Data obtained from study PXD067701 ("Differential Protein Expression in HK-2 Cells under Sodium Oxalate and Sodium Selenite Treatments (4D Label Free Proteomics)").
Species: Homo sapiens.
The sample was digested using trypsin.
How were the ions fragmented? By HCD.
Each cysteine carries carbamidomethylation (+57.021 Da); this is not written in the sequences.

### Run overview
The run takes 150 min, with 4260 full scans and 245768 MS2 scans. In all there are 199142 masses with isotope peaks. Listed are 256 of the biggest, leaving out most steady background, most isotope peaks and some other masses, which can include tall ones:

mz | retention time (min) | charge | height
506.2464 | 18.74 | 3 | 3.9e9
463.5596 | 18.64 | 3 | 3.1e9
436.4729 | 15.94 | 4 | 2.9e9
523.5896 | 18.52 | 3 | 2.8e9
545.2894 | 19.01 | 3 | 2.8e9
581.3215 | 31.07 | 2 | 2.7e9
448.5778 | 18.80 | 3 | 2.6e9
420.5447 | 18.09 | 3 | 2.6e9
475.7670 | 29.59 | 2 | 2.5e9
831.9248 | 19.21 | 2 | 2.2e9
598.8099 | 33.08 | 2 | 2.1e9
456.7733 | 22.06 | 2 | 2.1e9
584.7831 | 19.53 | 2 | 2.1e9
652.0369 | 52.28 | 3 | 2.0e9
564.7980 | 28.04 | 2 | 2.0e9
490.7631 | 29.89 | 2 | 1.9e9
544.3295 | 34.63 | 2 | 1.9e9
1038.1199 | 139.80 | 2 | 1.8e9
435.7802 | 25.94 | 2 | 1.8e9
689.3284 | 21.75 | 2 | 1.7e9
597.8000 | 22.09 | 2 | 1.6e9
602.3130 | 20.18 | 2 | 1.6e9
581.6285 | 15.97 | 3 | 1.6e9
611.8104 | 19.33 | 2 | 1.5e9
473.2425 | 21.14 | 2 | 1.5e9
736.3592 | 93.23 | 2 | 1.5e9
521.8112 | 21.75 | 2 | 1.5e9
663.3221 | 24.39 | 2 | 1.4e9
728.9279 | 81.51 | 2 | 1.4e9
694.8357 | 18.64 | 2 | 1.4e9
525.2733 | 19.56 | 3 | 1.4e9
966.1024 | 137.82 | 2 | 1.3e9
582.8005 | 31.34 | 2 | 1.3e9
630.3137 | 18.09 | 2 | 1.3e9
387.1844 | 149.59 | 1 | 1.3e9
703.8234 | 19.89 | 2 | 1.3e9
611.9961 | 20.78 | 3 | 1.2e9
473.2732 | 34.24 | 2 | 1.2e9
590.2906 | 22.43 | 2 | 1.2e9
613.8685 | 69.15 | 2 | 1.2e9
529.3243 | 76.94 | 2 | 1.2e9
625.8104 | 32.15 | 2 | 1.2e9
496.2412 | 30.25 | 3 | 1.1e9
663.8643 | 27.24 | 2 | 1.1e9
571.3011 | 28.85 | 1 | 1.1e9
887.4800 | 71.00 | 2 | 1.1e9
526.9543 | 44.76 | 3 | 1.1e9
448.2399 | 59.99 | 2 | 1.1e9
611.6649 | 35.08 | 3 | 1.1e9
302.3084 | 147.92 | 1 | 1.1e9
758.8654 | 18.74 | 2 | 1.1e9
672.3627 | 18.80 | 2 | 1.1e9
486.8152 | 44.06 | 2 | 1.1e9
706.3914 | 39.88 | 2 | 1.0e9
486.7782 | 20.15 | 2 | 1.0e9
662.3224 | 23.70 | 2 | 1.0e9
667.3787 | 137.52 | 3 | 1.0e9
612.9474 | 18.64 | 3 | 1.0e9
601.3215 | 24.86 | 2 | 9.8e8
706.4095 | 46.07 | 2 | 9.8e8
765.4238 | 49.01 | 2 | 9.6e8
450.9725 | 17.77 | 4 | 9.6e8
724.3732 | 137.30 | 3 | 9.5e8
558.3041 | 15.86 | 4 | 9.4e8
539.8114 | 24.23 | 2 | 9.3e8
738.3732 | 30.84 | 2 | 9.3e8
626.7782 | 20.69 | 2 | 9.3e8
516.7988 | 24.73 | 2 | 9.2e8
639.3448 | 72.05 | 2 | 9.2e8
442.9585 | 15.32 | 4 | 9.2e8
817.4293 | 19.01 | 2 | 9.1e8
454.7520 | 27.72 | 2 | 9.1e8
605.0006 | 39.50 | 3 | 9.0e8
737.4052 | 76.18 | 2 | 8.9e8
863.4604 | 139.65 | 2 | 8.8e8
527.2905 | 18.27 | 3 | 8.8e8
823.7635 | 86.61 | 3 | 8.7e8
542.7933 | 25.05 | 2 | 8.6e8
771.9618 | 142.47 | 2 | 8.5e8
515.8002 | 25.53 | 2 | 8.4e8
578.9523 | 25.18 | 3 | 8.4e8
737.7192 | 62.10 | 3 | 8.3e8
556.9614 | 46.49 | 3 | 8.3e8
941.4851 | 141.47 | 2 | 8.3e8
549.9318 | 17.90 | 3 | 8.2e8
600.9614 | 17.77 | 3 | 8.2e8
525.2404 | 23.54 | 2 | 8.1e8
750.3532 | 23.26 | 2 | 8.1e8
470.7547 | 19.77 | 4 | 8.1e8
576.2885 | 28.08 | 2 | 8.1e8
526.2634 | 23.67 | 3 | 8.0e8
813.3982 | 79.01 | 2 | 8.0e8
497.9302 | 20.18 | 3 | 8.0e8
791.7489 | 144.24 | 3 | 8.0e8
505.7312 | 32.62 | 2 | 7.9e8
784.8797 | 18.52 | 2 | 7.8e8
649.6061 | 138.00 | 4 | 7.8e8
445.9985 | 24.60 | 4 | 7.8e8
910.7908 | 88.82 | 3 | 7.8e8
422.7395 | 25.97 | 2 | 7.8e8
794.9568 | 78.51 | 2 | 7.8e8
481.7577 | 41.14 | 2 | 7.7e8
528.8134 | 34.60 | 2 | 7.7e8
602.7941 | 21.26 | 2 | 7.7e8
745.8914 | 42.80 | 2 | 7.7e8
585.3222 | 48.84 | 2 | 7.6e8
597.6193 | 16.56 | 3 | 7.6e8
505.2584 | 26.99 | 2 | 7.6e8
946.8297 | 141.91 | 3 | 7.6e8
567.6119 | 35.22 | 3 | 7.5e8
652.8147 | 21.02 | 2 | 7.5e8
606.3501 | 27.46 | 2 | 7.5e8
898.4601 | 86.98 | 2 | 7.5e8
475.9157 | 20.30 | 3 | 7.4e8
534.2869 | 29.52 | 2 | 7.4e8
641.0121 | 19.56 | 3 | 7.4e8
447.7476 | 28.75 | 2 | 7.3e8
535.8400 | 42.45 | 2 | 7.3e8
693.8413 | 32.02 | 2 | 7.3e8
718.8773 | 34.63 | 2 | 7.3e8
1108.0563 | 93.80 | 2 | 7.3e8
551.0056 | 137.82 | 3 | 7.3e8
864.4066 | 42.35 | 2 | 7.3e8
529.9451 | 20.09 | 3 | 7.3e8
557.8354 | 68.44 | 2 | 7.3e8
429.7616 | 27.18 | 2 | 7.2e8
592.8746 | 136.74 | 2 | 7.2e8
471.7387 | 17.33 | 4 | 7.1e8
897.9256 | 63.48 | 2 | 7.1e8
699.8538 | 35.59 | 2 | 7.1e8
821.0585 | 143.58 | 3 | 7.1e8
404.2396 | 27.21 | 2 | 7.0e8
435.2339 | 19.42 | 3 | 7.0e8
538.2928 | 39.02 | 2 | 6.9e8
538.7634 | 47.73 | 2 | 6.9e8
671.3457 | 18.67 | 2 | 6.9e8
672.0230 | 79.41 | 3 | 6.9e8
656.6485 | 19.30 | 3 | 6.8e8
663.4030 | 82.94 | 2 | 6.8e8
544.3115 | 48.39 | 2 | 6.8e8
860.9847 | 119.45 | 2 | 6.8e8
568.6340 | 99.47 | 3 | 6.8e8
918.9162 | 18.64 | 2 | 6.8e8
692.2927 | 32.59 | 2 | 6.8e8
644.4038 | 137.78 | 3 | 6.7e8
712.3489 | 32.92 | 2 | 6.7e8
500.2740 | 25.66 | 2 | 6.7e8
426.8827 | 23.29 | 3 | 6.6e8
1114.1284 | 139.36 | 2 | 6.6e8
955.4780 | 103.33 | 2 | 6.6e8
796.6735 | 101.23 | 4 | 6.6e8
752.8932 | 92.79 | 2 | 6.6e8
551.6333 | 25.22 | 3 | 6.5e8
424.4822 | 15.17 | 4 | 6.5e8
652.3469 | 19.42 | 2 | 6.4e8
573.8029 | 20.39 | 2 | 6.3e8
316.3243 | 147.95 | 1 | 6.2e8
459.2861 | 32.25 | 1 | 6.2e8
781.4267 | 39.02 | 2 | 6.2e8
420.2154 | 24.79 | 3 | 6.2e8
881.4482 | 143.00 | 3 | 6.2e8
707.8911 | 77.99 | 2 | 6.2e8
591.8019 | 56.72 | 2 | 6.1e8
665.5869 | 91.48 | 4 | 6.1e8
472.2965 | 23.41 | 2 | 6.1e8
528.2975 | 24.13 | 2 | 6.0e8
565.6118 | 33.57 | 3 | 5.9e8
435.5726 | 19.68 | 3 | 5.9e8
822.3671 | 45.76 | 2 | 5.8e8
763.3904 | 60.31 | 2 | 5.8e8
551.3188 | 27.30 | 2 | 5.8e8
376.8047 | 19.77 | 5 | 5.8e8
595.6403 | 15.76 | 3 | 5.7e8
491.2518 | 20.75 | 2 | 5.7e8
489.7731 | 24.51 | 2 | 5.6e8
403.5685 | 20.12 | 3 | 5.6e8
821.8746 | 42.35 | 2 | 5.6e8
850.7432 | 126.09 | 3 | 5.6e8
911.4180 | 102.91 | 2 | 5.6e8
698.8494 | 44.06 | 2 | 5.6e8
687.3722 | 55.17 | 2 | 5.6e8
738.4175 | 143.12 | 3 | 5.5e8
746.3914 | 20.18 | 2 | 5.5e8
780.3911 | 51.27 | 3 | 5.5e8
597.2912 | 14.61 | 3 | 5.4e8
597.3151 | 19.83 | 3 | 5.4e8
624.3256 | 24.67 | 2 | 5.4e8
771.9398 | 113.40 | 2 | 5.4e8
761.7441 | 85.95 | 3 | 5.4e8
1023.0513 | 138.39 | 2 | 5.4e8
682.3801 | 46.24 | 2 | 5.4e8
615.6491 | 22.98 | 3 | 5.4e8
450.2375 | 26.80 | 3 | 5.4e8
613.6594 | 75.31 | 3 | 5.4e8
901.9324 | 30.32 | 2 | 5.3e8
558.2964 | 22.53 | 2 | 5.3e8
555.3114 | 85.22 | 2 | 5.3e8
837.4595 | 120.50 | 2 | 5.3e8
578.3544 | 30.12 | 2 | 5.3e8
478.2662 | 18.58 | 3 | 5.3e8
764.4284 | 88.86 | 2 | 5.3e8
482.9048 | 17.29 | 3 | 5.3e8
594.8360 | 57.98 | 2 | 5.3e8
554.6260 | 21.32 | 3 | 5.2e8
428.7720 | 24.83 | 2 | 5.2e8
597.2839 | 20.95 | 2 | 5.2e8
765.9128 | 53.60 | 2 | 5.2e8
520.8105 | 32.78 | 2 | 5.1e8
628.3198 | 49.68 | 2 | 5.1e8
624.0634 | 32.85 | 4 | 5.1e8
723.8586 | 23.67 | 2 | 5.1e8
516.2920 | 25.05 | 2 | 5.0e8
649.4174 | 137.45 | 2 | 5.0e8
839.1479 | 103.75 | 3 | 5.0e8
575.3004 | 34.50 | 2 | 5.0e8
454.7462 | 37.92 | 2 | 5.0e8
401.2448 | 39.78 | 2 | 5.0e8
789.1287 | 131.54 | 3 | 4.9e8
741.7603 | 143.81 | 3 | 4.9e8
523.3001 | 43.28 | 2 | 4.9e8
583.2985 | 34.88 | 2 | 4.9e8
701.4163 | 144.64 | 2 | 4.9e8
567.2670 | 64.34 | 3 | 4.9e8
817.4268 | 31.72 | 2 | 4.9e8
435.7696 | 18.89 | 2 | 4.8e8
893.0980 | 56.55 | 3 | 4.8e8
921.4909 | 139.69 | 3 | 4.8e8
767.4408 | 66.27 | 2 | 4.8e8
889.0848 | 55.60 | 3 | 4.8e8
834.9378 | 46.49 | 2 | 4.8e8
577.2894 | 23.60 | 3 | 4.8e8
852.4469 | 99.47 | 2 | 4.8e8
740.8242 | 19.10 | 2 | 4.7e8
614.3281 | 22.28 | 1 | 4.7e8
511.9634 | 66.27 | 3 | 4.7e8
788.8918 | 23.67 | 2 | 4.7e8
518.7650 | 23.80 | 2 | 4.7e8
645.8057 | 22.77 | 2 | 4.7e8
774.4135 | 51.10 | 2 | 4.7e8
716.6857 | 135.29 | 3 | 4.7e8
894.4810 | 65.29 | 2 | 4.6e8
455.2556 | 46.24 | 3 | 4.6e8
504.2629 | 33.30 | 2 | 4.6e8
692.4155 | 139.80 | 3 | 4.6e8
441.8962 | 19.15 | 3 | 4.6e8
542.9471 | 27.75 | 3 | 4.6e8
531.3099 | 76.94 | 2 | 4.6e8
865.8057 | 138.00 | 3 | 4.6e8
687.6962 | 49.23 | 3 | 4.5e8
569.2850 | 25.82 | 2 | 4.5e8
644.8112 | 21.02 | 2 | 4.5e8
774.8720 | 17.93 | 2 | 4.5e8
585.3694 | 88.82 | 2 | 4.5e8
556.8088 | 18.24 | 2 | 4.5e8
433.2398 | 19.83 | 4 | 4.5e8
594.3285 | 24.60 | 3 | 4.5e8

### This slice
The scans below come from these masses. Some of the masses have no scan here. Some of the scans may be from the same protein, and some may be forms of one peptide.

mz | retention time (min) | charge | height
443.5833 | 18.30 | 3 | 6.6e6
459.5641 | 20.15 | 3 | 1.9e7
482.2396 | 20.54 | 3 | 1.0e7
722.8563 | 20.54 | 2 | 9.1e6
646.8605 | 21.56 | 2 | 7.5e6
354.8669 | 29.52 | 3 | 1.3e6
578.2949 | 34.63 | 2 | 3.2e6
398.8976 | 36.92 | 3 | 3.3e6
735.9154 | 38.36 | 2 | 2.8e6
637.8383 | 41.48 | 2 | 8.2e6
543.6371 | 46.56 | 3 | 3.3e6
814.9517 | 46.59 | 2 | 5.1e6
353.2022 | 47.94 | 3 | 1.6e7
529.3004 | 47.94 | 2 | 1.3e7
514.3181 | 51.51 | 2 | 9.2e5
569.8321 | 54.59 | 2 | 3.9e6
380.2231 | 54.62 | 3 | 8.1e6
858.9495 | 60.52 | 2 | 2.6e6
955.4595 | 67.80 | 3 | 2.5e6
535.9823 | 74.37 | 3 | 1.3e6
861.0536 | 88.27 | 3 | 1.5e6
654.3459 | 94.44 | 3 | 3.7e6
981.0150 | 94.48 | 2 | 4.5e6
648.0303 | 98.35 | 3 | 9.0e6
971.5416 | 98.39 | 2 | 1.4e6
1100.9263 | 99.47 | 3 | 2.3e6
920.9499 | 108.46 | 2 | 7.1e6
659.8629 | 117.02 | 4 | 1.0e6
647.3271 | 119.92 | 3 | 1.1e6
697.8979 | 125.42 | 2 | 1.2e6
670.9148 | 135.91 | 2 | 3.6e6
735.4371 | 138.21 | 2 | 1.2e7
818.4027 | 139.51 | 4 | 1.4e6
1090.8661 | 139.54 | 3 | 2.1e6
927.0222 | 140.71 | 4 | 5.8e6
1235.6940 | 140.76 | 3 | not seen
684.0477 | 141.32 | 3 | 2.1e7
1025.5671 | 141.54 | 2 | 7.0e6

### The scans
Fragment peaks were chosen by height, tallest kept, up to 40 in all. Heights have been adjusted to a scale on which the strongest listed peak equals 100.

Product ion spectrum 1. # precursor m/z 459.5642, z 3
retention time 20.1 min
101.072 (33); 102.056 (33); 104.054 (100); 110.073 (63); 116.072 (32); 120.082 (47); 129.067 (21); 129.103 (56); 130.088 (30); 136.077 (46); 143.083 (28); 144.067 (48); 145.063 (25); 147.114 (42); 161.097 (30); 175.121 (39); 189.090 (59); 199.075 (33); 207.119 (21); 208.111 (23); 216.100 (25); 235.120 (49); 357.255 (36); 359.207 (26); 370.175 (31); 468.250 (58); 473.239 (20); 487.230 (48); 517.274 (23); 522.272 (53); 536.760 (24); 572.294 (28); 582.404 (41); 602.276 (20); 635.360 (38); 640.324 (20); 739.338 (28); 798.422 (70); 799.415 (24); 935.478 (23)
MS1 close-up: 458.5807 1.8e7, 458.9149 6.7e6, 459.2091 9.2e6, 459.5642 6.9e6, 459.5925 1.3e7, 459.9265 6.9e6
Peaks accounted for:
- y1, 175.121
- y3, 359.207
- y4, 522.272
- y5, 635.360
- y6, 798.422
- y7, 935.478
- y7^2+, 468.250
- y9-NH3^2+, 572.294
- b2-H2O, 199.075
- a2, 189.090
- immonium Q, 101.072
- immonium H, 110.073
- immonium Y, 136.077
Plausible peptides:
  DTQPHYIYSPR | 99%
Source protein: Cytoplasmic dynein 1 heavy chain 1 (DYNC1H1, Q14204)

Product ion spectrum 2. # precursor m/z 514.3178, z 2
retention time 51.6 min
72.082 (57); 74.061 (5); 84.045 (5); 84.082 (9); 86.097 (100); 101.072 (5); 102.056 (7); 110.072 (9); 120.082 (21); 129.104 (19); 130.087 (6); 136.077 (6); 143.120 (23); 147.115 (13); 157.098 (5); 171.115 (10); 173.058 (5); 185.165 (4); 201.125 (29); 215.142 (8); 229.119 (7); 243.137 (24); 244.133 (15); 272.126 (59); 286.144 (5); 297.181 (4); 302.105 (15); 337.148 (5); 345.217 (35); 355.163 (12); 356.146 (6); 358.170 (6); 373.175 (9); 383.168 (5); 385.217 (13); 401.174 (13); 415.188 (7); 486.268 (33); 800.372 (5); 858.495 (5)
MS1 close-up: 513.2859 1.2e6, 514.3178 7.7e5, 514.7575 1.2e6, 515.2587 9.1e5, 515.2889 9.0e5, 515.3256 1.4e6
Peaks accounted for: nothing assigned
Plausible peptides: not identified

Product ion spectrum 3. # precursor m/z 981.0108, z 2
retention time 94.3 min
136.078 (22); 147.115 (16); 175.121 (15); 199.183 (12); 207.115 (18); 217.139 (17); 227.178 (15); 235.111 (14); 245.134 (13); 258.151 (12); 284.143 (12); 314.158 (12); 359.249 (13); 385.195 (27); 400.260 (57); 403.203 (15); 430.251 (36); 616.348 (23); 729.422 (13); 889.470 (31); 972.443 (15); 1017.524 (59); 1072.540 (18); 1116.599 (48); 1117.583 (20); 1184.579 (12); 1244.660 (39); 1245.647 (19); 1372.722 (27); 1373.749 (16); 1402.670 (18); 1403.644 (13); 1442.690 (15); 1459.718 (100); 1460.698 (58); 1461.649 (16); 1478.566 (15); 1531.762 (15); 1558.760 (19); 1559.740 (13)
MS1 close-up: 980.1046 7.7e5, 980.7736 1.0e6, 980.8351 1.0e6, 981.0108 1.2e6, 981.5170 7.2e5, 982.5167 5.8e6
Peaks accounted for:
- y1, 175.121
- y3, 359.249
- y5, 616.348
- y6, 729.422
- y7, 889.470
- y8, 1017.524
- y9, 1116.599
- y10, 1244.660
- y11, 1372.722
- y12, 1459.718
- b2, 245.134
- b4, 403.203
- b10, 1072.540
- y12-NH3, 1442.690
- b3-H2O, 314.158
- b4-H2O, 385.195
- a2, 217.139
Plausible peptides:
  MLSAVSQQVQCIQEALR | 99%
Source protein: Cytoplasmic dynein 1 heavy chain 1 (DYNC1H1, Q14204)

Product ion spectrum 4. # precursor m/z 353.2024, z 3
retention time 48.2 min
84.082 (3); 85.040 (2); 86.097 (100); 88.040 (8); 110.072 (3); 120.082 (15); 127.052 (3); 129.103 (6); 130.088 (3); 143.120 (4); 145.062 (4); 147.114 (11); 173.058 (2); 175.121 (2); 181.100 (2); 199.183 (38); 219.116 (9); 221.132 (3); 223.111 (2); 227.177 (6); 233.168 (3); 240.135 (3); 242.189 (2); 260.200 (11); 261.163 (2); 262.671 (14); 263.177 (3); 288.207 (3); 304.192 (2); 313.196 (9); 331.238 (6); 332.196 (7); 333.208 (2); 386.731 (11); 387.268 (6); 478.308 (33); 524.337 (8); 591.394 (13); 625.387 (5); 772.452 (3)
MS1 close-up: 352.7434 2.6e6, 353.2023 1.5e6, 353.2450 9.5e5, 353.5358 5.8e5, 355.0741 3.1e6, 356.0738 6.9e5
Peaks accounted for:
- y1, 175.121
- y2, 288.207
- y4, 524.337
- y4^2+, 262.671
- y5, 625.387
- y5^2+, 313.196
- y6, 772.452
- y6^2+, 386.731
- b2, 173.058
- y5-H2O^2+, 304.192
- a1, 88.040
- a2, 145.062
- LF-CO internal, 233.168
- LF internal, 261.163
- immonium L/I, 86.097
- immonium H, 110.072
- immonium F, 120.082
Plausible peptides:
  DGLFTHVLR | 99%
Source protein: Cytoplasmic dynein 1 heavy chain 1 (DYNC1H1, Q14204)

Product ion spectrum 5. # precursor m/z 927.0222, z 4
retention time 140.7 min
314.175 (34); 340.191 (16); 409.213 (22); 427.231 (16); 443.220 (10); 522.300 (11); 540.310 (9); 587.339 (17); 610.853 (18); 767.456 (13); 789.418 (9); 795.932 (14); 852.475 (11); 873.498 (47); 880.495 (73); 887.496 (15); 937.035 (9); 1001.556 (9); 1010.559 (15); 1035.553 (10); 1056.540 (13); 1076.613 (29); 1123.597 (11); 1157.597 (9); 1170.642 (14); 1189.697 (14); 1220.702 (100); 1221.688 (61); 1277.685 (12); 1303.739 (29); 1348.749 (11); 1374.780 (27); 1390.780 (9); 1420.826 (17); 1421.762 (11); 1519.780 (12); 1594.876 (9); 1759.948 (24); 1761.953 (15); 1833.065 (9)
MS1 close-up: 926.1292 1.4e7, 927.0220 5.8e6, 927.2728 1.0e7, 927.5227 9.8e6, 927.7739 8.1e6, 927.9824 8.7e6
Peaks accounted for:
- y8, 873.498
- y9, 1010.559
- y11, 1220.702
- y11^2+, 610.853
- y13, 1420.826
- y14^2+, 767.456
- y16^2+, 880.495
- y16^3+, 587.339
- b3, 314.175
- b12, 1348.749
- b14^2+, 795.932
- b15^2+, 852.475
- y21-NH3^2+, 1170.642
- EIP internal, 340.191
- AELE internal, 443.220
- PEISL internal, 540.310
Plausible peptides:
  IAELEMGLLHLQQNIEIPEISLPIHPMITNVAK | 90%
Source protein: Cytoplasmic dynein 1 heavy chain 1 (DYNC1H1, Q14204)

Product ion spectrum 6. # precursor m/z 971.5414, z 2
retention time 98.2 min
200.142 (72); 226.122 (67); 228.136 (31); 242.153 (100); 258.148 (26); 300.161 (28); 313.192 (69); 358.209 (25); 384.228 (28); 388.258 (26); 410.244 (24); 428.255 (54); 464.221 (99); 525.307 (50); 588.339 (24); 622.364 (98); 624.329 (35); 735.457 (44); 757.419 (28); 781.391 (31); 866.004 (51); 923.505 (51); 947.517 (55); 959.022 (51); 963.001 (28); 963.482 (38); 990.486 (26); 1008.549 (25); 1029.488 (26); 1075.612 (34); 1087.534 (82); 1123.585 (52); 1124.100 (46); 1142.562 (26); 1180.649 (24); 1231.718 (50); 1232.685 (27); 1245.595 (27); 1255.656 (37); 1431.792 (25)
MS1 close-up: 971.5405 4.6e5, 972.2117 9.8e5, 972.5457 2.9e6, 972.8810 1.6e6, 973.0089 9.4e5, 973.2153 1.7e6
Peaks accounted for:
- y3, 388.258
- y5, 588.339
- b8, 1029.488
- b10, 1255.656
- y2-NH3, 258.148
Plausible peptides:
  LLCEHQFTIIVAELQK | 90%
Source protein: Nuclear pore complex protein Nup155 (NUP155, O75694)

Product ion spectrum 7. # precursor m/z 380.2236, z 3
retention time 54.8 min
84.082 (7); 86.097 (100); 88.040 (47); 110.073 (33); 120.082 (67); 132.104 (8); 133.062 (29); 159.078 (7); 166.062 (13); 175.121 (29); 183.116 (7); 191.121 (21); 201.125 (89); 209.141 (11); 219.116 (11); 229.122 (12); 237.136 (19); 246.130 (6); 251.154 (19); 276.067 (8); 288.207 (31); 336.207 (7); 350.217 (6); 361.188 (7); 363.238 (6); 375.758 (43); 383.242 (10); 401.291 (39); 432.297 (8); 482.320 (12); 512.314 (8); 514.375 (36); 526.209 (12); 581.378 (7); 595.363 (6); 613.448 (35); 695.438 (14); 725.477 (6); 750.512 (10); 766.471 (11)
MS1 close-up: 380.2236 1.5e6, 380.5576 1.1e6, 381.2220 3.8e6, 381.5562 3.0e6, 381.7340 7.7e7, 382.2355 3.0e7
Peaks accounted for:
- y1, 175.121
- y2, 288.207
- y3, 401.291
- y4, 514.375
- y5, 613.448
- y6, 750.512
- y6^2+, 375.758
- y7^2+, 432.297
- y8^2+, 512.314
- b2, 276.067
- b4, 526.209
- a1, 88.040
- HV-CO internal, 209.141
- HV internal, 237.136
- IH internal, 251.154
- immonium L/I, 86.097
- immonium H, 110.073
Plausible peptides:
  DCIHVLLIR | 99%
Source protein: Nuclear pore complex protein Nup155 (NUP155, O75694)

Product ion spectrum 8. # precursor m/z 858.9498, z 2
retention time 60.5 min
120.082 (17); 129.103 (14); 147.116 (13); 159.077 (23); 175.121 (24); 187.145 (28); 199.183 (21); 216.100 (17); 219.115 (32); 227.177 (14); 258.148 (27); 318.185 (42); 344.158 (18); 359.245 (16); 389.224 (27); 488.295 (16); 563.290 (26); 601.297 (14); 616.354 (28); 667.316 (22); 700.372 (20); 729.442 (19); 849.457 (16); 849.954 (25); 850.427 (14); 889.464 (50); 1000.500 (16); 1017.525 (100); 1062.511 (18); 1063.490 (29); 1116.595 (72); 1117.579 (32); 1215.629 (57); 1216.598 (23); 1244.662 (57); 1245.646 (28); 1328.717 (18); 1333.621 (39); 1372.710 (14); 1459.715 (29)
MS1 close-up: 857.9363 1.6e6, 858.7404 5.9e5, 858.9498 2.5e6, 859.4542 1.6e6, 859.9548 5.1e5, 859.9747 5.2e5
Relative to scan 3, the neutral mass is about 244.12 Da lighter. The peaks in common include that scan's y1, y3, y5, y7, y8, y9, y10 and y11. Shifted by that mass: scan 3's b4 to 159.077 (b2 here).
Peaks accounted for:
- y1, 175.121
- y3, 359.245
- y4, 488.295
- y5, 616.354
- y6, 729.442
- y7, 889.464
- y8, 1017.525
- y9, 1116.595
- y10, 1244.662
- y11, 1372.710
- b2, 159.077
- b3, 258.148
- b6, 601.297
- b7, 700.372
- y8-NH3, 1000.500
- precursor-H2O^2+, 849.954
- precursor-NH3^2+, 850.427
- SQ internal, 216.100
- SQQ internal, 344.158
Plausible peptides:
  SAVSQQVQCIQEALR | 99%
Source protein: Cytoplasmic dynein 1 heavy chain 1 (DYNC1H1, Q14204)

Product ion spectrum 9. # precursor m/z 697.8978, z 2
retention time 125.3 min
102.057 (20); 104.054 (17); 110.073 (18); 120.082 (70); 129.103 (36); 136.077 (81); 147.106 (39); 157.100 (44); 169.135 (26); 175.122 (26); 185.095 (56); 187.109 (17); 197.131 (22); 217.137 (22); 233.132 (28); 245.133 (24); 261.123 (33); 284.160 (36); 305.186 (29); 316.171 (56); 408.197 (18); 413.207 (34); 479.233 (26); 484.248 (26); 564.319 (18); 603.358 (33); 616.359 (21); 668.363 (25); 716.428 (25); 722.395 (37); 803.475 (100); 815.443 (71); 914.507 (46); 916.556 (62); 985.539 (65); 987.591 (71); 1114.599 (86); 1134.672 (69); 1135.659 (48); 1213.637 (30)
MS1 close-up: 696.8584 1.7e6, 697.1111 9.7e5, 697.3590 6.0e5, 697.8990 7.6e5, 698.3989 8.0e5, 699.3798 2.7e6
Peaks accounted for:
- y1, 175.122
- y5, 603.358
- y6, 716.428
- y7, 803.475
- y8, 916.556
- y9, 987.591
- y10, 1134.672
- y11^2+, 616.359
- b2, 261.123
- b3, 408.197
- b4, 479.233
- a2, 233.132
- PFA internal, 316.171
- immonium E, 102.057
- immonium F, 120.082
- immonium Y, 136.077
Plausible peptides:
  YPFAISLIESVR | 99%
Source protein: Cytoplasmic dynein 1 heavy chain 1 (DYNC1H1, Q14204)

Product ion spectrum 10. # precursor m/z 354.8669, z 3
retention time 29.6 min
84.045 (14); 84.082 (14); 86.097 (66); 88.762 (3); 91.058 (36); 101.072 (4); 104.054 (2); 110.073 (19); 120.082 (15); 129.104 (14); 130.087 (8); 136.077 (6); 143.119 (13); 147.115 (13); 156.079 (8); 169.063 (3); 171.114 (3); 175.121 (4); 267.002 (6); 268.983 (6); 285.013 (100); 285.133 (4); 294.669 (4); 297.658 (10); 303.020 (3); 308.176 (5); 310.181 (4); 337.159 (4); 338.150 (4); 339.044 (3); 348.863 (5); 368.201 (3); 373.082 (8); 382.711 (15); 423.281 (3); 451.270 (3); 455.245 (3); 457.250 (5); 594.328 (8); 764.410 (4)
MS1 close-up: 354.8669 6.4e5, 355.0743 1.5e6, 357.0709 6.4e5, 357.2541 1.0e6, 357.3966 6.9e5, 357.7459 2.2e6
Peaks accounted for:
- y1, 147.115
- y2, 310.181
- y3, 457.250
- y4^2+, 297.658
- y6, 764.410
- y6^2+, 382.711
- y1-H2O, 129.104
- y1-NH3, 130.087
- b2-NH3, 169.063
- b5-H2O, 451.270
- b6-H2O^2+, 294.669
- b7-H2O^2+, 368.201
- a1, 101.072
- precursor-H2O^3+, 348.863
- GL-CO internal, 143.119
- GL internal, 171.114
- GLH internal, 308.176
- GLHF internal, 455.245
- immonium Q-NH3, 84.045
- immonium K-NH3, 84.082
- immonium L/I, 86.097
- immonium H, 110.073
- immonium F, 120.082
- immonium Y, 136.077
Plausible peptides:
  QGLGLHFYK | 99%
Source protein: Nuclear pore complex protein Nup155 (NUP155, O75694)

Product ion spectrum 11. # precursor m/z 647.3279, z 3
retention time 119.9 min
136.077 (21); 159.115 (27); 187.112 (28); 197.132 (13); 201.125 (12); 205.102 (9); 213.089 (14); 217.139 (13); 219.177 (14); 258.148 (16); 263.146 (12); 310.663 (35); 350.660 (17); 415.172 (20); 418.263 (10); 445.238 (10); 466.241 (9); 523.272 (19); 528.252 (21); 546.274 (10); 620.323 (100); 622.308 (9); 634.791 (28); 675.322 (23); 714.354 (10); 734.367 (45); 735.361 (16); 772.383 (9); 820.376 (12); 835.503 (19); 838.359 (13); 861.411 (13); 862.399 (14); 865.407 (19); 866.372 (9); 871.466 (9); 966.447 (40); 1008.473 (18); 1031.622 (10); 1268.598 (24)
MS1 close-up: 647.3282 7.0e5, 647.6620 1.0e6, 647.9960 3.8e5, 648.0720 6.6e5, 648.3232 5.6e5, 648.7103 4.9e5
Peaks accounted for:
- y4, 466.241
- y5, 523.272
- y6, 620.323
- y6^2+, 310.663
- y7, 734.367
- y8, 865.407
- y9, 966.447
- b2, 187.112
- b7, 714.354
- b8, 861.411
- y15-NH3^2+, 820.376
- a2, 159.115
- PD internal, 213.089
- PDMAI internal, 528.252
- PDMAIF internal, 675.322
- immonium Y, 136.077
Plausible peptides:
  VSPDMAIFITMNPGYAGR | 90%
Source protein: Cytoplasmic dynein 1 heavy chain 1 (DYNC1H1, Q14204)

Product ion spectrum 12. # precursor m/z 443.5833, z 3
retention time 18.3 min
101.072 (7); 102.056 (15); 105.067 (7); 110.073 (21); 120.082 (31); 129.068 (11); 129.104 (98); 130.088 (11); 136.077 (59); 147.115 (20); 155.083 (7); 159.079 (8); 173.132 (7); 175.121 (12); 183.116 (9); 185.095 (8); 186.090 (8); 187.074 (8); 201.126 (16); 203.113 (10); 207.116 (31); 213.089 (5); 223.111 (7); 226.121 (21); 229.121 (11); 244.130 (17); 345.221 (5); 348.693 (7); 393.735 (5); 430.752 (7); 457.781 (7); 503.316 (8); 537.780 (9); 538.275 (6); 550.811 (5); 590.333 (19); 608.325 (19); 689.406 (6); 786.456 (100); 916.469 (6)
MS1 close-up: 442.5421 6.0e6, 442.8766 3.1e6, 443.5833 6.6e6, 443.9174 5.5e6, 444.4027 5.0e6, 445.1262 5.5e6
Peaks accounted for:
- y1, 175.121
- y5, 590.333
- y6, 689.406
- y7, 786.456
- y7^2+, 393.735
- y8^2+, 457.781
- y10^2+, 550.811
- y11^2+, 608.325
- b2, 229.121
- a2, 201.126
- immonium Q, 101.072
Plausible peptides:
  IDADKPVSSQLR | 99%
Source protein: Cytoplasmic dynein 1 heavy chain 1 (DYNC1H1, Q14204)

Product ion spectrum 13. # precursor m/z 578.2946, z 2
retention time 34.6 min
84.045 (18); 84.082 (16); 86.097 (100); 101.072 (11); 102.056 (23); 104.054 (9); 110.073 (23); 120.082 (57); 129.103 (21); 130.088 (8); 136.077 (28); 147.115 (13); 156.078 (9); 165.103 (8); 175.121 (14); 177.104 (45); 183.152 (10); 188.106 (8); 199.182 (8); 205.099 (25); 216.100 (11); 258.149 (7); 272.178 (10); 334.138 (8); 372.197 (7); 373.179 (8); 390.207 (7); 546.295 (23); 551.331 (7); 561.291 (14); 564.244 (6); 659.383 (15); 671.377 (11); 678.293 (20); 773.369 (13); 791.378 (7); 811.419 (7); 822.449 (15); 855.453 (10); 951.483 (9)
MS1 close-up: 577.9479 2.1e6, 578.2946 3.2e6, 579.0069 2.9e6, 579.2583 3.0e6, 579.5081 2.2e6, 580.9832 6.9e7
Peaks accounted for:
- y1, 147.115
- y3, 390.207
- y5, 546.295
- y6, 659.383
- y7, 822.449
- y8, 951.483
- b2, 205.099
- b3, 334.138
- y1-H2O, 129.103
- y1-NH3, 130.088
- y3-H2O, 372.197
- y3-NH3, 373.179
- a2, 177.104
- immonium E-H2O, 84.045
- immonium K-NH3, 84.082
- immonium L/I, 86.097
- immonium Q, 101.072
- immonium E, 102.056
- immonium F, 120.082
- immonium Y, 136.077
Plausible peptides:
  GFEYLGVQDK | 99%
Source protein: Cytoplasmic dynein 1 heavy chain 1 (DYNC1H1, Q14204)

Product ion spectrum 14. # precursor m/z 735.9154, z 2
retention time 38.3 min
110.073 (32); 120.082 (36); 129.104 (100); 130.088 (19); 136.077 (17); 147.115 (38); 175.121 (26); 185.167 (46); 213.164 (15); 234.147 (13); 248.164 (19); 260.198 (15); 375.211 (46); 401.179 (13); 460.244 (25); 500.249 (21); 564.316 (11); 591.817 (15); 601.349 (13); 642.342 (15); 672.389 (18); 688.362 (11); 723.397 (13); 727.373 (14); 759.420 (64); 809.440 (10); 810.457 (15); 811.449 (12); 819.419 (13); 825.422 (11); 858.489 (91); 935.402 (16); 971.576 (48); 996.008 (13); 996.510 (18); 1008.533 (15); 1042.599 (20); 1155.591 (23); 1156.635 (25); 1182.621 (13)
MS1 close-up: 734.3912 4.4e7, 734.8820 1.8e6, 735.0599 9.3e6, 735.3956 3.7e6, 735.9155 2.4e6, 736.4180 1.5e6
Peaks accounted for:
- y1, 175.121
- y6, 601.349
- y7, 672.389
- y8, 759.420
- y9, 858.489
- y10, 971.576
- b5, 500.249
Plausible peptides:
  VSQNAIVSAAGNIAR | 99%
Source protein: Nuclear pore complex protein Nup155 (NUP155, O75694)

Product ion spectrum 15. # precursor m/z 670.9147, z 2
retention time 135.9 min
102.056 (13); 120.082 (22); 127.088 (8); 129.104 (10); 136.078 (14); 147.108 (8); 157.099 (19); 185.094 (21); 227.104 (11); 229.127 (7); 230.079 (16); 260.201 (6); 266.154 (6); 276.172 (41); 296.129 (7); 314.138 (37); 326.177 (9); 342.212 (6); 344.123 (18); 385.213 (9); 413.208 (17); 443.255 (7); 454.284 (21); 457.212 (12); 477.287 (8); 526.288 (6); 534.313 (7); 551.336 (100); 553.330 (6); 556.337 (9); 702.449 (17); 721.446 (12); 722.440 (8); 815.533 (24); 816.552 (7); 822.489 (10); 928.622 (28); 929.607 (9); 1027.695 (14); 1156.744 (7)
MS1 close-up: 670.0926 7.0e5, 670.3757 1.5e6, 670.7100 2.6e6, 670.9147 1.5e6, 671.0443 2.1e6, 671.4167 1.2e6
Peaks accounted for:
- y2, 260.201
- y6, 702.449
- y7, 815.533
- y8, 928.622
- y9, 1027.695
- y10, 1156.744
- b2, 185.094
- b3, 314.138
- b4, 413.208
- b5, 526.288
- y1-H2O, 129.104
- b3-H2O, 296.129
- a2, 157.099
- a4, 385.213
- PEV internal, 326.177
- LTLD internal, 443.255
- immonium E, 102.056
Plausible peptides:
  SPEVLLTLDILK | 99%
Source protein: Cytoplasmic dynein 1 heavy chain 1 (DYNC1H1, Q14204)

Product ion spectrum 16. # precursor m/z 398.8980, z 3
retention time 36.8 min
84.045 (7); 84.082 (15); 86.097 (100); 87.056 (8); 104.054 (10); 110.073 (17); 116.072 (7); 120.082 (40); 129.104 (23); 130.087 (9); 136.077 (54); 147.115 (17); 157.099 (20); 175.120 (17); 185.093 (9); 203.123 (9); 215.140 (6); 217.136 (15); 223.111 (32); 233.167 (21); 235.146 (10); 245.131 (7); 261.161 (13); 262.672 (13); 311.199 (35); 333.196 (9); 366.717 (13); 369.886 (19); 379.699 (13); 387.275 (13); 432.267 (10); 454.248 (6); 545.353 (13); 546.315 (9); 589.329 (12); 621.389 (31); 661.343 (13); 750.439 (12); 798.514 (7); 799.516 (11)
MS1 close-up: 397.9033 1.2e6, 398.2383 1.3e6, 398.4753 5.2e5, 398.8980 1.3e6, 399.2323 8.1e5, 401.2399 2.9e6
Peaks accounted for:
- y1, 175.120
- y3, 387.275
- y4^2+, 262.672
- y5, 621.389
- y5^2+, 311.199
- y6, 750.439
- y7^2+, 432.267
- y9^3+, 369.886
- b2, 185.093
- y6-H2O^2+, 366.717
- a2, 157.099
- PF-CO internal, 217.136
- FL-CO internal, 233.167
- PF internal, 245.131
- FL internal, 261.161
- immonium E-H2O, 84.045
- immonium L/I, 86.097
- immonium H, 110.073
- immonium F, 120.082
Plausible peptides:
  SPFLEPHLVR | 99%
Source protein: Nuclear pore complex protein Nup155 (NUP155, O75694)

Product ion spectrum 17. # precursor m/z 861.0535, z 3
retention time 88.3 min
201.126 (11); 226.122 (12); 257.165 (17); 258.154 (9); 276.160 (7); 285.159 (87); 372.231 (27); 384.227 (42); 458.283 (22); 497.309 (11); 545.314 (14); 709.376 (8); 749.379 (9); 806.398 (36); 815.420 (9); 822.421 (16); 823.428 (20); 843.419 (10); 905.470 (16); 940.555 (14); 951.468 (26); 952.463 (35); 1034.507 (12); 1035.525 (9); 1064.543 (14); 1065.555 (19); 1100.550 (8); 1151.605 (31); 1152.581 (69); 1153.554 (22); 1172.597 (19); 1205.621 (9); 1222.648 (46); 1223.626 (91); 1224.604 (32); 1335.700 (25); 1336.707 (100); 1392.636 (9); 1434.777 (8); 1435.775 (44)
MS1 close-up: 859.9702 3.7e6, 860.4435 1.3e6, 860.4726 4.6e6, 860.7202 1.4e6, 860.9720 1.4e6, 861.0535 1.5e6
Peaks accounted for:
- y2, 276.160
- y6, 749.379
- y7, 806.398
- y8, 905.470
- y9, 1034.507
- y13, 1392.636
Plausible peptides:
  VCQEMYLTYGDGEEVGGMWVEK picked at isotope +1 | 90%
Source protein: Cytoplasmic dynein 1 heavy chain 1 (DYNC1H1, Q14204)

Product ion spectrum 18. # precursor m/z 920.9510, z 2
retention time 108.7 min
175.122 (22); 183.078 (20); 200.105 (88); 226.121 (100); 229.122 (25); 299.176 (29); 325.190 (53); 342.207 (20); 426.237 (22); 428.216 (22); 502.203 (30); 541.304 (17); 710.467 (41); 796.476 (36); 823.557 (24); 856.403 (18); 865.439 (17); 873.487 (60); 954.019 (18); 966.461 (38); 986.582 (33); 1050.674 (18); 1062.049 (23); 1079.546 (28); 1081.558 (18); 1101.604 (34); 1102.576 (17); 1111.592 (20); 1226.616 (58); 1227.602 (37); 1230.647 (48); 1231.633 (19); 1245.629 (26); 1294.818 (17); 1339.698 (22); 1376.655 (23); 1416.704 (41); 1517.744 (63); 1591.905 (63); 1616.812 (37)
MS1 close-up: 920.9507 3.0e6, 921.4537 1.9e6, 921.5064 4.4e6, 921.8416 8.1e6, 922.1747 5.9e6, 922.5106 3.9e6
Peaks accounted for:
- y1, 175.122
- y9, 966.461
- y10, 1079.546
- y11, 1226.616
- y12, 1339.698
- b5, 502.203
Plausible peptides:
  SPDMAIFITMNPGYAGR | 85%
Source protein: Cytoplasmic dynein 1 heavy chain 1 (DYNC1H1, Q14204)

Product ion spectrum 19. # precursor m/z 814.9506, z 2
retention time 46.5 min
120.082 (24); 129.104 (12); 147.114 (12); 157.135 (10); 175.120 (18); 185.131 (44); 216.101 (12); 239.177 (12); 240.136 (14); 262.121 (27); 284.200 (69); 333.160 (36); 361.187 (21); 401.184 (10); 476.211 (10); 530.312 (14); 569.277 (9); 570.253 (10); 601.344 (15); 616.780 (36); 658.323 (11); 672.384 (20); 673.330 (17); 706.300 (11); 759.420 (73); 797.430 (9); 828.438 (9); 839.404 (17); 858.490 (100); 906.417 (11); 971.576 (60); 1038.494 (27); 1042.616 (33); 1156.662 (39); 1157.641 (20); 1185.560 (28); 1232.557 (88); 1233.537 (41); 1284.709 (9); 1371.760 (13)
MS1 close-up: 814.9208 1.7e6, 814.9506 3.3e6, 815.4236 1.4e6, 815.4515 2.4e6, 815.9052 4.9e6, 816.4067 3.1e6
Against scan 14, the neutral mass is about 158.07 Da heavier. Shared peaks include that scan's y1, y6, y7, y8, y9 and y10. Moved by the same mass: that scan's b5 to 658.323 (b7 here).
Peaks accounted for:
- y1, 175.120
- y5, 530.312
- y6, 601.344
- y7, 672.384
- y8, 759.420
- y9, 858.490
- y10, 971.576
- y11, 1042.616
- y12, 1156.662
- y13, 1284.709
- y14, 1371.760
- b7, 658.323
- b3-H2O, 240.136
- b6-H2O, 569.277
- b6-NH3, 570.253
- AI-CO internal, 157.135
- AI internal, 185.131
- SQ internal, 216.101
- AIV internal, 284.200
- SQNA internal, 401.184
Plausible peptides:
  ASVSQNAIVSAAGNIAR | 99%
Source protein: Nuclear pore complex protein Nup155 (NUP155, O75694)

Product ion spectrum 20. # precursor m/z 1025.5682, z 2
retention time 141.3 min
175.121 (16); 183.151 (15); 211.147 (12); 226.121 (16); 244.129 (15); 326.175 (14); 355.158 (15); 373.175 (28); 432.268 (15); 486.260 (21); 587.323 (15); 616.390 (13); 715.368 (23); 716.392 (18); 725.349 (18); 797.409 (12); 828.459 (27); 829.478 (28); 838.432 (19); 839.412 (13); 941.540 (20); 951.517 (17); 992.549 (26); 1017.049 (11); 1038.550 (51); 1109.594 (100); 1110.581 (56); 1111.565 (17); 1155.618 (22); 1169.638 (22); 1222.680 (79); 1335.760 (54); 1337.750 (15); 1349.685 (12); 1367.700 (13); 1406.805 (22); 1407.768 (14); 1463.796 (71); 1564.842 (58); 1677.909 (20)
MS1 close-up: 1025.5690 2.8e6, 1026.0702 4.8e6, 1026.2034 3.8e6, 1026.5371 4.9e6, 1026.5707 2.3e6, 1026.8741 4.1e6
Peaks accounted for:
- y1, 175.121
- y5, 725.349
- y6, 838.432
- y7, 951.517
- y8, 1038.550
- y9, 1109.594
- y10, 1222.680
- y11, 1335.760
- y12, 1406.805
- y13, 1463.796
- y14, 1564.842
- b2, 244.129
- b3, 373.175
- b4, 486.260
- b7, 715.368
- b8, 828.459
- b9, 941.540
- b2-H2O, 226.121
- b3-H2O, 355.158
- precursor-NH3^2+, 1017.049
Plausible peptides:
  DKELTGALIASLINCYIR | 99%
Source protein: Nuclear pore complex protein Nup155 (NUP155, O75694)

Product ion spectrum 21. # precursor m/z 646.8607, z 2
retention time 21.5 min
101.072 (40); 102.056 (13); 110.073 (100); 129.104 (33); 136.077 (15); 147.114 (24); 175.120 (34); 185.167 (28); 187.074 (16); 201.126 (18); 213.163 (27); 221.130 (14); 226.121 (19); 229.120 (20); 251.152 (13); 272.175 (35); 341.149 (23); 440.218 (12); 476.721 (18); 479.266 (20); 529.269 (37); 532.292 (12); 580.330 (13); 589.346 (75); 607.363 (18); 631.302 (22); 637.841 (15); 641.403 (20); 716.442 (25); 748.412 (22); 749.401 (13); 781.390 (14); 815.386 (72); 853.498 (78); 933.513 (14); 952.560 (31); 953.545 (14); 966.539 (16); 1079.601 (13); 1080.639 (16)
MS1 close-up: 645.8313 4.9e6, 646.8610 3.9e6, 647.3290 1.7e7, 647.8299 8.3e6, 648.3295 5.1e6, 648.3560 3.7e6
Peaks accounted for:
- y1, 175.120
- y6, 716.442
- y7, 853.498
- y8, 952.560
- y9, 1080.639
- y10^2+, 589.346
- b3, 341.149
- b4, 440.218
- y10-H2O^2+, 580.330
- immonium Q, 101.072
- immonium E, 102.056
- immonium H, 110.073
Plausible peptides:
  DPQVHTVLVER | 99%
Source protein: Cytoplasmic dynein 1 heavy chain 1 (DYNC1H1, Q14204)

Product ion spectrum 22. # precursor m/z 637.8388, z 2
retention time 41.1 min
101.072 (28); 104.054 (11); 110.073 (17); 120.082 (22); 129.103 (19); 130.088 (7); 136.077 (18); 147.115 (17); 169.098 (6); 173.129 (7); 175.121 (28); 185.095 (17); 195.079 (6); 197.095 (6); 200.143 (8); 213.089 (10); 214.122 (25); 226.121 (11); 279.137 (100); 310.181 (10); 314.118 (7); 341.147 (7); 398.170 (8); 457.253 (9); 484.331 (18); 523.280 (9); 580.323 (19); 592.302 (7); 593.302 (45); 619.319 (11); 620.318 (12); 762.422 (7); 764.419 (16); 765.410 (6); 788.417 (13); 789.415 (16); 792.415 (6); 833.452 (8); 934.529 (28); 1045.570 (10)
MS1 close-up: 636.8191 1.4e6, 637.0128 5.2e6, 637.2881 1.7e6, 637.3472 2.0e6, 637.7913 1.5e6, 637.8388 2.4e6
Compared with scan 10, this peptide measures about 212.08 Da heavier. The peaks in common include that scan's y1, y2, y3 and y6.
Peaks accounted for:
- y1, 147.115
- y2, 310.181
- y3, 457.253
- y6, 764.419
- y8, 934.529
- y10^2+, 580.323
- b2, 213.089
- b3, 341.147
- b4, 398.170
- y1-H2O, 129.103
- y1-NH3, 130.088
- y9-NH3, 1045.570
- y9-NH3^2+, 523.280
- b2-H2O, 195.079
- a2, 185.095
- immonium Q, 101.072
- immonium H, 110.073
- immonium F, 120.082
- immonium Y, 136.077
Plausible peptides:
  DPQGLGLHFYK | 99%
Source protein: Nuclear pore complex protein Nup155 (NUP155, O75694)

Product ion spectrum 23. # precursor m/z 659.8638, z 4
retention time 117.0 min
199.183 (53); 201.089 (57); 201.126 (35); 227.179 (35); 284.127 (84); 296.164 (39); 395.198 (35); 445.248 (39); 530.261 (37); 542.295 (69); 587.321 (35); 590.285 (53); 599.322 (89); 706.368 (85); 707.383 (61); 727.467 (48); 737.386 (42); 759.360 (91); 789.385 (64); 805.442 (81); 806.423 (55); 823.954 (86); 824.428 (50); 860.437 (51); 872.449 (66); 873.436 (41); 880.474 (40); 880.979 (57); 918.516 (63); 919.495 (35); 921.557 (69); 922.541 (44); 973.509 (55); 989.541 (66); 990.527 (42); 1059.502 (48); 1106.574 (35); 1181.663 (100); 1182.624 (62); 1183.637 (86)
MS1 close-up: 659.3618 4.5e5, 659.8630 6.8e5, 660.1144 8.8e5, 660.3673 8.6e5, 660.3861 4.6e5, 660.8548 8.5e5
Peaks accounted for:
- y5, 445.248
- y6, 542.295
- y7, 599.322
- y8, 759.360
- y16^2+, 823.954
- y17^2+, 880.474
- y17^3+, 587.321
- y18^2+, 973.509
- y20^3+, 737.386
- b2, 201.089
- b8, 990.527
- b3-H2O, 296.164
- y17^2+ M+1, 880.979
Plausible peptides:
  EALLYTWLAEHKPLVLCGPPGSGK | 90%
Source protein: Cytoplasmic dynein 1 heavy chain 1 (DYNC1H1, Q14204)

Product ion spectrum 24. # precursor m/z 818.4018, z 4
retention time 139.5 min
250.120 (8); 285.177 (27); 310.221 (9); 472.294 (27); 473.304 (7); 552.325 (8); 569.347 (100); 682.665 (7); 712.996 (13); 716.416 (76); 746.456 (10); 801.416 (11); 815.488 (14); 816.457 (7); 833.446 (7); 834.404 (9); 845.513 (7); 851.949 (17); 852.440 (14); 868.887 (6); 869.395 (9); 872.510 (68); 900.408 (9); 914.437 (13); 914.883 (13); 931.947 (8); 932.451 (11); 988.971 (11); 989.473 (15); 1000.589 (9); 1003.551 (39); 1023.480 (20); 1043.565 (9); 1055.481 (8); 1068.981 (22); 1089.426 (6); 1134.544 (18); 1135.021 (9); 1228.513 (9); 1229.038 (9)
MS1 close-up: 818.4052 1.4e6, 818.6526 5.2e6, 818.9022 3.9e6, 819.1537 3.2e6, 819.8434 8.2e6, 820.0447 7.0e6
Peaks accounted for:
- y4, 472.294
- y5, 569.347
- y5^2+, 285.177
- y6, 716.416
- y7, 815.488
- y8, 872.510
- y9, 1003.551
- b7, 746.456
- b8, 845.513
- b15^2+, 851.949
- b17^2+, 988.971
- y5-NH3, 552.325
- b17^2+ M+1, 989.473
Plausible peptides:
  VPLPPELVEQFGHMQCNCMMGVFPPISR | 90%
Source protein: Nuclear pore complex protein Nup155 (NUP155, O75694)

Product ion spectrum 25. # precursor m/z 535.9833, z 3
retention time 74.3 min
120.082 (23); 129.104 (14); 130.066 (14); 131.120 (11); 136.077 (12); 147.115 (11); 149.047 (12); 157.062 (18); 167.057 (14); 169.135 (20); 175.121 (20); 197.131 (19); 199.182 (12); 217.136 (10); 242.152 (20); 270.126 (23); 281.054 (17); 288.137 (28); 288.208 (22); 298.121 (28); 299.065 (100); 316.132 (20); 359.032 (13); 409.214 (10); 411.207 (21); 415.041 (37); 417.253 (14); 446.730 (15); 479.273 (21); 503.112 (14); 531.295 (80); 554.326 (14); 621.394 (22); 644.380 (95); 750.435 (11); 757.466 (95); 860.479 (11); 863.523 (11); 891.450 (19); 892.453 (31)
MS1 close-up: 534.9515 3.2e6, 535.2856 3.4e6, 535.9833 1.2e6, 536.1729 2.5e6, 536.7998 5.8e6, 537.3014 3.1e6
Relative to scan 16, the neutral mass is about 411.26 Da heavier. The peaks in common include scan 16's y1, y5 and y6.
Peaks accounted for:
- y1, 175.121
- y5, 621.394
- y6, 750.435
- y7, 863.523
- y9^2+, 554.326
- b2, 242.152
- immonium F, 120.082
Plausible peptides:
  LQVASPFLEPHLVR | 90%
Source protein: Nuclear pore complex protein Nup155 (NUP155, O75694)

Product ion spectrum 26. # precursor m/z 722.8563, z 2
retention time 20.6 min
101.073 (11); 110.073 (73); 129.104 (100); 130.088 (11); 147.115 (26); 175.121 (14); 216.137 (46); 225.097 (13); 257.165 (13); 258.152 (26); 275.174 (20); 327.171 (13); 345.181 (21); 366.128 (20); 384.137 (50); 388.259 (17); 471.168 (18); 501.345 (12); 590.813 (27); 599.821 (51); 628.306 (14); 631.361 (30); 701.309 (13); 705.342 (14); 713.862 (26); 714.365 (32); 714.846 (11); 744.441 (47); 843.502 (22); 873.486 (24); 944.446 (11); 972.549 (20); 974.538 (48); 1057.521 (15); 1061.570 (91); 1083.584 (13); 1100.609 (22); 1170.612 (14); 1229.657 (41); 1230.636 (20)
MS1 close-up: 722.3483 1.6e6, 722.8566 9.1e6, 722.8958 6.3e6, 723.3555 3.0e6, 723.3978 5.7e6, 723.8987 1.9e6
Peaks accounted for:
- y1, 175.121
- y5, 631.361
- y6, 744.441
- y7, 873.486
- y8, 974.538
- y9, 1061.570
- y10^2+, 599.821
- b3, 384.137
- b4, 471.168
- y10-H2O^2+, 590.813
- b3-H2O, 366.128
- immonium Q, 101.073
- immonium H, 110.073
Plausible peptides:
  DMHSTEISLQQR | 99%
Source protein: Nuclear pore complex protein Nup155 (NUP155, O75694)

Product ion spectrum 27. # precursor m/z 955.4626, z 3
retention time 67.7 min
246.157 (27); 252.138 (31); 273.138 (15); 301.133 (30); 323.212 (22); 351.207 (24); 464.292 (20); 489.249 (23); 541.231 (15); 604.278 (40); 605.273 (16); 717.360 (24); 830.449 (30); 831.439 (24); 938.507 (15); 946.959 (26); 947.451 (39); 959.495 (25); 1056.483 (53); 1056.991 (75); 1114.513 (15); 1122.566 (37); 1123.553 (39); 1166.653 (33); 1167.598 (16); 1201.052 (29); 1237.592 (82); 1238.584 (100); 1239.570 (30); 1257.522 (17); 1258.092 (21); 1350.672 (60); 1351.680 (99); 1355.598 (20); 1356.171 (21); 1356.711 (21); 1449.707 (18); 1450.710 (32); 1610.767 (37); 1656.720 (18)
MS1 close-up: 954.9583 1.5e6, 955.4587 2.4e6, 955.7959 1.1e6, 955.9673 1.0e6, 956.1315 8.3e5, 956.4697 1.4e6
Peaks accounted for:
- y18^2+, 1056.483
- y21^2+, 1201.052
- b3, 252.138
- b4, 351.207
- b5, 464.292
- b23^2+, 1237.592
- b10-NH3, 947.451
- a4, 323.212
- y18^2+ M+1, 1056.991
Plausible peptides:
  GPPVLSSDPNMLSNEEAGHHFEQMLK | 60%
Source protein: Nuclear pore complex protein Nup155 (NUP155, O75694), if the peptide is right

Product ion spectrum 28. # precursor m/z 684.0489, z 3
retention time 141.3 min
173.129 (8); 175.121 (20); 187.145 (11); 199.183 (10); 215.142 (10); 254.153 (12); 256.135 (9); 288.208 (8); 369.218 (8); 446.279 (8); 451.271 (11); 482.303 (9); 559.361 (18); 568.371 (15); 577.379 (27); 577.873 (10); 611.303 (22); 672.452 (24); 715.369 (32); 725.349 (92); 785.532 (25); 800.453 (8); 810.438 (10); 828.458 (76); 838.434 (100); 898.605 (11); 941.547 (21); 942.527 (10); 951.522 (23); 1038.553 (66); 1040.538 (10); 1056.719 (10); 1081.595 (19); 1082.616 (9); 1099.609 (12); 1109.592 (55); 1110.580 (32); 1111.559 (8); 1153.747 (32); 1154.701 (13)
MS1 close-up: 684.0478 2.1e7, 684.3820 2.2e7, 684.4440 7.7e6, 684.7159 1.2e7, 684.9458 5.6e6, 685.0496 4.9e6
The same neutral mass as scan 20, in a different charge state and at about the same time. The peaks in common include scan 20's b8, b9, y1, y5, y6, y7, y8 and y9.
Peaks accounted for:
- y1, 175.121
- y2, 288.208
- y3, 451.271
- y4, 611.303
- y5, 725.349
- y6, 838.434
- y7, 951.522
- y8, 1038.553
- y9, 1109.592
- b7, 715.369
- b8, 828.458
- b9, 941.547
- b11, 1099.609
- b8-H2O, 810.438
- b11-H2O, 1081.595
- LT-CO internal, 187.145
- LT internal, 215.142
Plausible peptides:
  DKELTGALIASLINCYIR | 99%
Source protein: Nuclear pore complex protein Nup155 (NUP155, O75694)

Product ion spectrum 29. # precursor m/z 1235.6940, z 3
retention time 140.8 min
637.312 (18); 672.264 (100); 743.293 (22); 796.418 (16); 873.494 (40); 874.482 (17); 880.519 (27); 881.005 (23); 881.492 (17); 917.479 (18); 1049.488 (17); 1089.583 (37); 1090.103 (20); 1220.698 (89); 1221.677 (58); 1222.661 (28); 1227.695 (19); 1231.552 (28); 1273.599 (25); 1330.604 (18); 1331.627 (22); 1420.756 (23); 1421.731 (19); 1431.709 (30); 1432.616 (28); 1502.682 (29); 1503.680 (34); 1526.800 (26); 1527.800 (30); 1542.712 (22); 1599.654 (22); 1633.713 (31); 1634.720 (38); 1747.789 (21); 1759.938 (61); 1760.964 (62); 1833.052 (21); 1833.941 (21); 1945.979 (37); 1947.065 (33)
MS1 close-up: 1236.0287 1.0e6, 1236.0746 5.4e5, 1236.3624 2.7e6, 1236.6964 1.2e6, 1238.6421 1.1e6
Peaks accounted for:
- y8, 873.494
- y11, 1220.698
- y31^2+, 1760.964
- b10-H2O, 1089.583
Plausible peptides:
  IAELEMGLLHLQQNIEIPEISLPIHPMITNVAK | 60%
Source protein: Cytoplasmic dynein 1 heavy chain 1 (DYNC1H1, Q14204), if the peptide is right

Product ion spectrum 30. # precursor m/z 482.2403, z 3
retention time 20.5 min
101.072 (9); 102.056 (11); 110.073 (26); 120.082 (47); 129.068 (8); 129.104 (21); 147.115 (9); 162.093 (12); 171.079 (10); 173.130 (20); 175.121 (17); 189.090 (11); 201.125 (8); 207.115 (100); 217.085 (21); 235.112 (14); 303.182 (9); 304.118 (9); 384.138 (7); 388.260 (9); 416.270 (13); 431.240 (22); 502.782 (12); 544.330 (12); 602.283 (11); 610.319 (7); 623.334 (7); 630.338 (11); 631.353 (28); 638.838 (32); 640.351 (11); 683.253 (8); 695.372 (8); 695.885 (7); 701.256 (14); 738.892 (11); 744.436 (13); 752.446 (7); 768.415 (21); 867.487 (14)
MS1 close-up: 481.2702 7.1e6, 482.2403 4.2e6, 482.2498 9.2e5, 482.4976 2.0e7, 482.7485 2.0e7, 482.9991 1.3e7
The same neutral mass as scan 26, at another charge and at about the same time. Shared peaks include that scan's b3, y1, y5 and y6.
Peaks accounted for:
- y1, 175.121
- y2, 303.182
- y3, 431.240
- y4, 544.330
- y5, 631.353
- y6, 744.436
- b3, 384.138
- b6, 701.256
- b6-H2O, 683.253
- immonium Q, 101.072
- immonium E, 102.056
- immonium H, 110.073
Plausible peptides:
  DMHSTEISLQQR | 99%
Source protein: Nuclear pore complex protein Nup155 (NUP155, O75694)

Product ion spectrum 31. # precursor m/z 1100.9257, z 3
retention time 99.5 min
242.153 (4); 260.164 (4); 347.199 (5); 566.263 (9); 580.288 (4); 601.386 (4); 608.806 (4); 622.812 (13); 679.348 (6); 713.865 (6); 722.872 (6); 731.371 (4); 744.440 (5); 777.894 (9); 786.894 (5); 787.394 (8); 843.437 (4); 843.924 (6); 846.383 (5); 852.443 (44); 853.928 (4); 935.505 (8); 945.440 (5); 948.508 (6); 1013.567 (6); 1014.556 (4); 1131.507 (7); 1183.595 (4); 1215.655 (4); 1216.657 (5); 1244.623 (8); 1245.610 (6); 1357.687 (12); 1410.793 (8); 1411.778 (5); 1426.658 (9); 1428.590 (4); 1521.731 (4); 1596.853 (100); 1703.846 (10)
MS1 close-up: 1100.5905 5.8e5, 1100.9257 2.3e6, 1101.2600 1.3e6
Peaks accounted for: nothing assigned
Plausible peptides: unidentified

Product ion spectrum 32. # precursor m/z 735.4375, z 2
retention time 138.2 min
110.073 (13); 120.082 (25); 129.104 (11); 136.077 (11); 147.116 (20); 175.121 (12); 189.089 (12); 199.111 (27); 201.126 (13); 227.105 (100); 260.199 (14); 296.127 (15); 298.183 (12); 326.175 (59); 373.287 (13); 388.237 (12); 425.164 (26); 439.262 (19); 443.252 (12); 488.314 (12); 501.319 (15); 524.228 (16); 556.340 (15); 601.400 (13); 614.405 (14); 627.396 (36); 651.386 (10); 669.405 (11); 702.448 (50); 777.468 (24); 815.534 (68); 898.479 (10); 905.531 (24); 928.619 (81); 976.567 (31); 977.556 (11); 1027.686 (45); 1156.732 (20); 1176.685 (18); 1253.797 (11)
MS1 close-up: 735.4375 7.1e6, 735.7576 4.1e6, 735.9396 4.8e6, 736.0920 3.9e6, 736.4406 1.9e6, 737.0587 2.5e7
Against scan 15, this peptide measures about 129.05 Da heavier. Recurring here: that scan's y2, y6, y7, y8, y9 and y10.
Peaks accounted for:
- y1, 147.116
- y2, 260.199
- y3, 373.287
- y4, 488.314
- y5, 601.400
- y6, 702.448
- y7, 815.534
- y8, 928.619
- y9, 1027.686
- y10, 1156.732
- y11, 1253.797
- y11^2+, 627.396
- y1-H2O, 129.104
- b3-H2O, 296.127
- a2, 189.089
- PE-CO internal, 199.111
- PE internal, 227.105
- PEV internal, 326.175
- PEVL internal, 439.262
Plausible peptides:
  ESPEVLLTLDILK | 99%
Source protein: Cytoplasmic dynein 1 heavy chain 1 (DYNC1H1, Q14204)
Another precursor seems to contribute: QVTITGSAASISLAQYLINVR/3 at m/z 735.76, with y1 175.121, y3 388.237, y4 501.319, y5 614.405, y6 777.468, y7 905.531, y8 976.567, y10 1176.685

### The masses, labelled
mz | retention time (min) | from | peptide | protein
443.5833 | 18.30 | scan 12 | IDADKPVSSQLR | DYNC1H1
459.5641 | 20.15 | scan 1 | DTQPHYIYSPR | DYNC1H1
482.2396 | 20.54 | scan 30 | DMHSTEISLQQR | NUP155
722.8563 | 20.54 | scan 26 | DMHSTEISLQQR | NUP155
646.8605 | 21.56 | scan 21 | DPQVHTVLVER | DYNC1H1
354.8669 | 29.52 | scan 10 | QGLGLHFYK | NUP155
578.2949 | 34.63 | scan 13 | GFEYLGVQDK | DYNC1H1
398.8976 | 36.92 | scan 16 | SPFLEPHLVR | NUP155
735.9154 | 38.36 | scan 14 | VSQNAIVSAAGNIAR | NUP155
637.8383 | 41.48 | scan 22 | DPQGLGLHFYK | NUP155
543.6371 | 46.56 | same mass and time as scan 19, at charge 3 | ASVSQNAIVSAAGNIAR | NUP155
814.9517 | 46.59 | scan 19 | ASVSQNAIVSAAGNIAR | NUP155
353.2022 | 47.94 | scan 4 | DGLFTHVLR | DYNC1H1
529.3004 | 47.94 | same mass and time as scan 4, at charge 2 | DGLFTHVLR | DYNC1H1
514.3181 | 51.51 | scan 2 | no label | -
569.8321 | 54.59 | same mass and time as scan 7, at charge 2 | DCIHVLLIR | NUP155
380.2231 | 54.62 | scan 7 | DCIHVLLIR | NUP155
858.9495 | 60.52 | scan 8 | SAVSQQVQCIQEALR | DYNC1H1
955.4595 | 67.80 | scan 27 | GPPVLSSDPNMLSNEEAGHHFEQMLK (uncertain) | NUP155, if the peptide is right
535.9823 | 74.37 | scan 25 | LQVASPFLEPHLVR | NUP155
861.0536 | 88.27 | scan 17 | VCQEMYLTYGDGEEVGGMWVEK picked at isotope +1 | DYNC1H1
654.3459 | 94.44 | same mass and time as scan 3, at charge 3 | MLSAVSQQVQCIQEALR | DYNC1H1
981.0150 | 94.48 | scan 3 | MLSAVSQQVQCIQEALR | DYNC1H1
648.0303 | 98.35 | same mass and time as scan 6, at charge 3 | LLCEHQFTIIVAELQK | NUP155
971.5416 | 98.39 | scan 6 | LLCEHQFTIIVAELQK | NUP155
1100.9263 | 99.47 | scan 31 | no label | -
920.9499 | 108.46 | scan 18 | SPDMAIFITMNPGYAGR | DYNC1H1
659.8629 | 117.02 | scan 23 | EALLYTWLAEHKPLVLCGPPGSGK | DYNC1H1
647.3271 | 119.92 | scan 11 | VSPDMAIFITMNPGYAGR | DYNC1H1
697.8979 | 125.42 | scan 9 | YPFAISLIESVR | DYNC1H1
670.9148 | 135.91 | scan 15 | SPEVLLTLDILK | DYNC1H1
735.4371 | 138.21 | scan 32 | ESPEVLLTLDILK | DYNC1H1
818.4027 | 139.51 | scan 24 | VPLPPELVEQFGHMQCNCMMGVFPPISR | NUP155
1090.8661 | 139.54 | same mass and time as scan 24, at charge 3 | VPLPPELVEQFGHMQCNCMMGVFPPISR | NUP155
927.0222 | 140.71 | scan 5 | IAELEMGLLHLQQNIEIPEISLPIHPMITNVAK | DYNC1H1
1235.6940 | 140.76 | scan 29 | IAELEMGLLHLQQNIEIPEISLPIHPMITNVAK (uncertain) | DYNC1H1, if the peptide is right
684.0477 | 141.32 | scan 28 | DKELTGALIASLINCYIR | NUP155
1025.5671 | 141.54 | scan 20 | DKELTGALIASLINCYIR | NUP155

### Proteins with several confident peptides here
- Scans 1, 3, 4, 5, 8, 9, 11, 12, 13, 15, 17, 18, 21, 23 and 32: 15 peptides of Cytoplasmic dynein 1 heavy chain 1 (DYNC1H1, Q14204). These scans cover residues 71-81, 125-136, 186-218, 293-305, 775-786, 1869-1878, 1967-1983, 2008-2025, 2185-2206, 2277-2285, 2578-2601 and 2787-2797 of its 4646 residues. Scan 29 may belong here too.
- Scans 6, 7, 10, 14, 16, 19, 20, 22, 24, 25, 26, 28 and 30: 11 peptides of Nuclear pore complex protein Nup155 (NUP155, O75694). These scans cover residues 87-114, 316-332, 797-812, 830-847, 941-951, 1053-1066, 1103-1114 and 1325-1333 of its 1391 residues. Scan 27 may belong here too.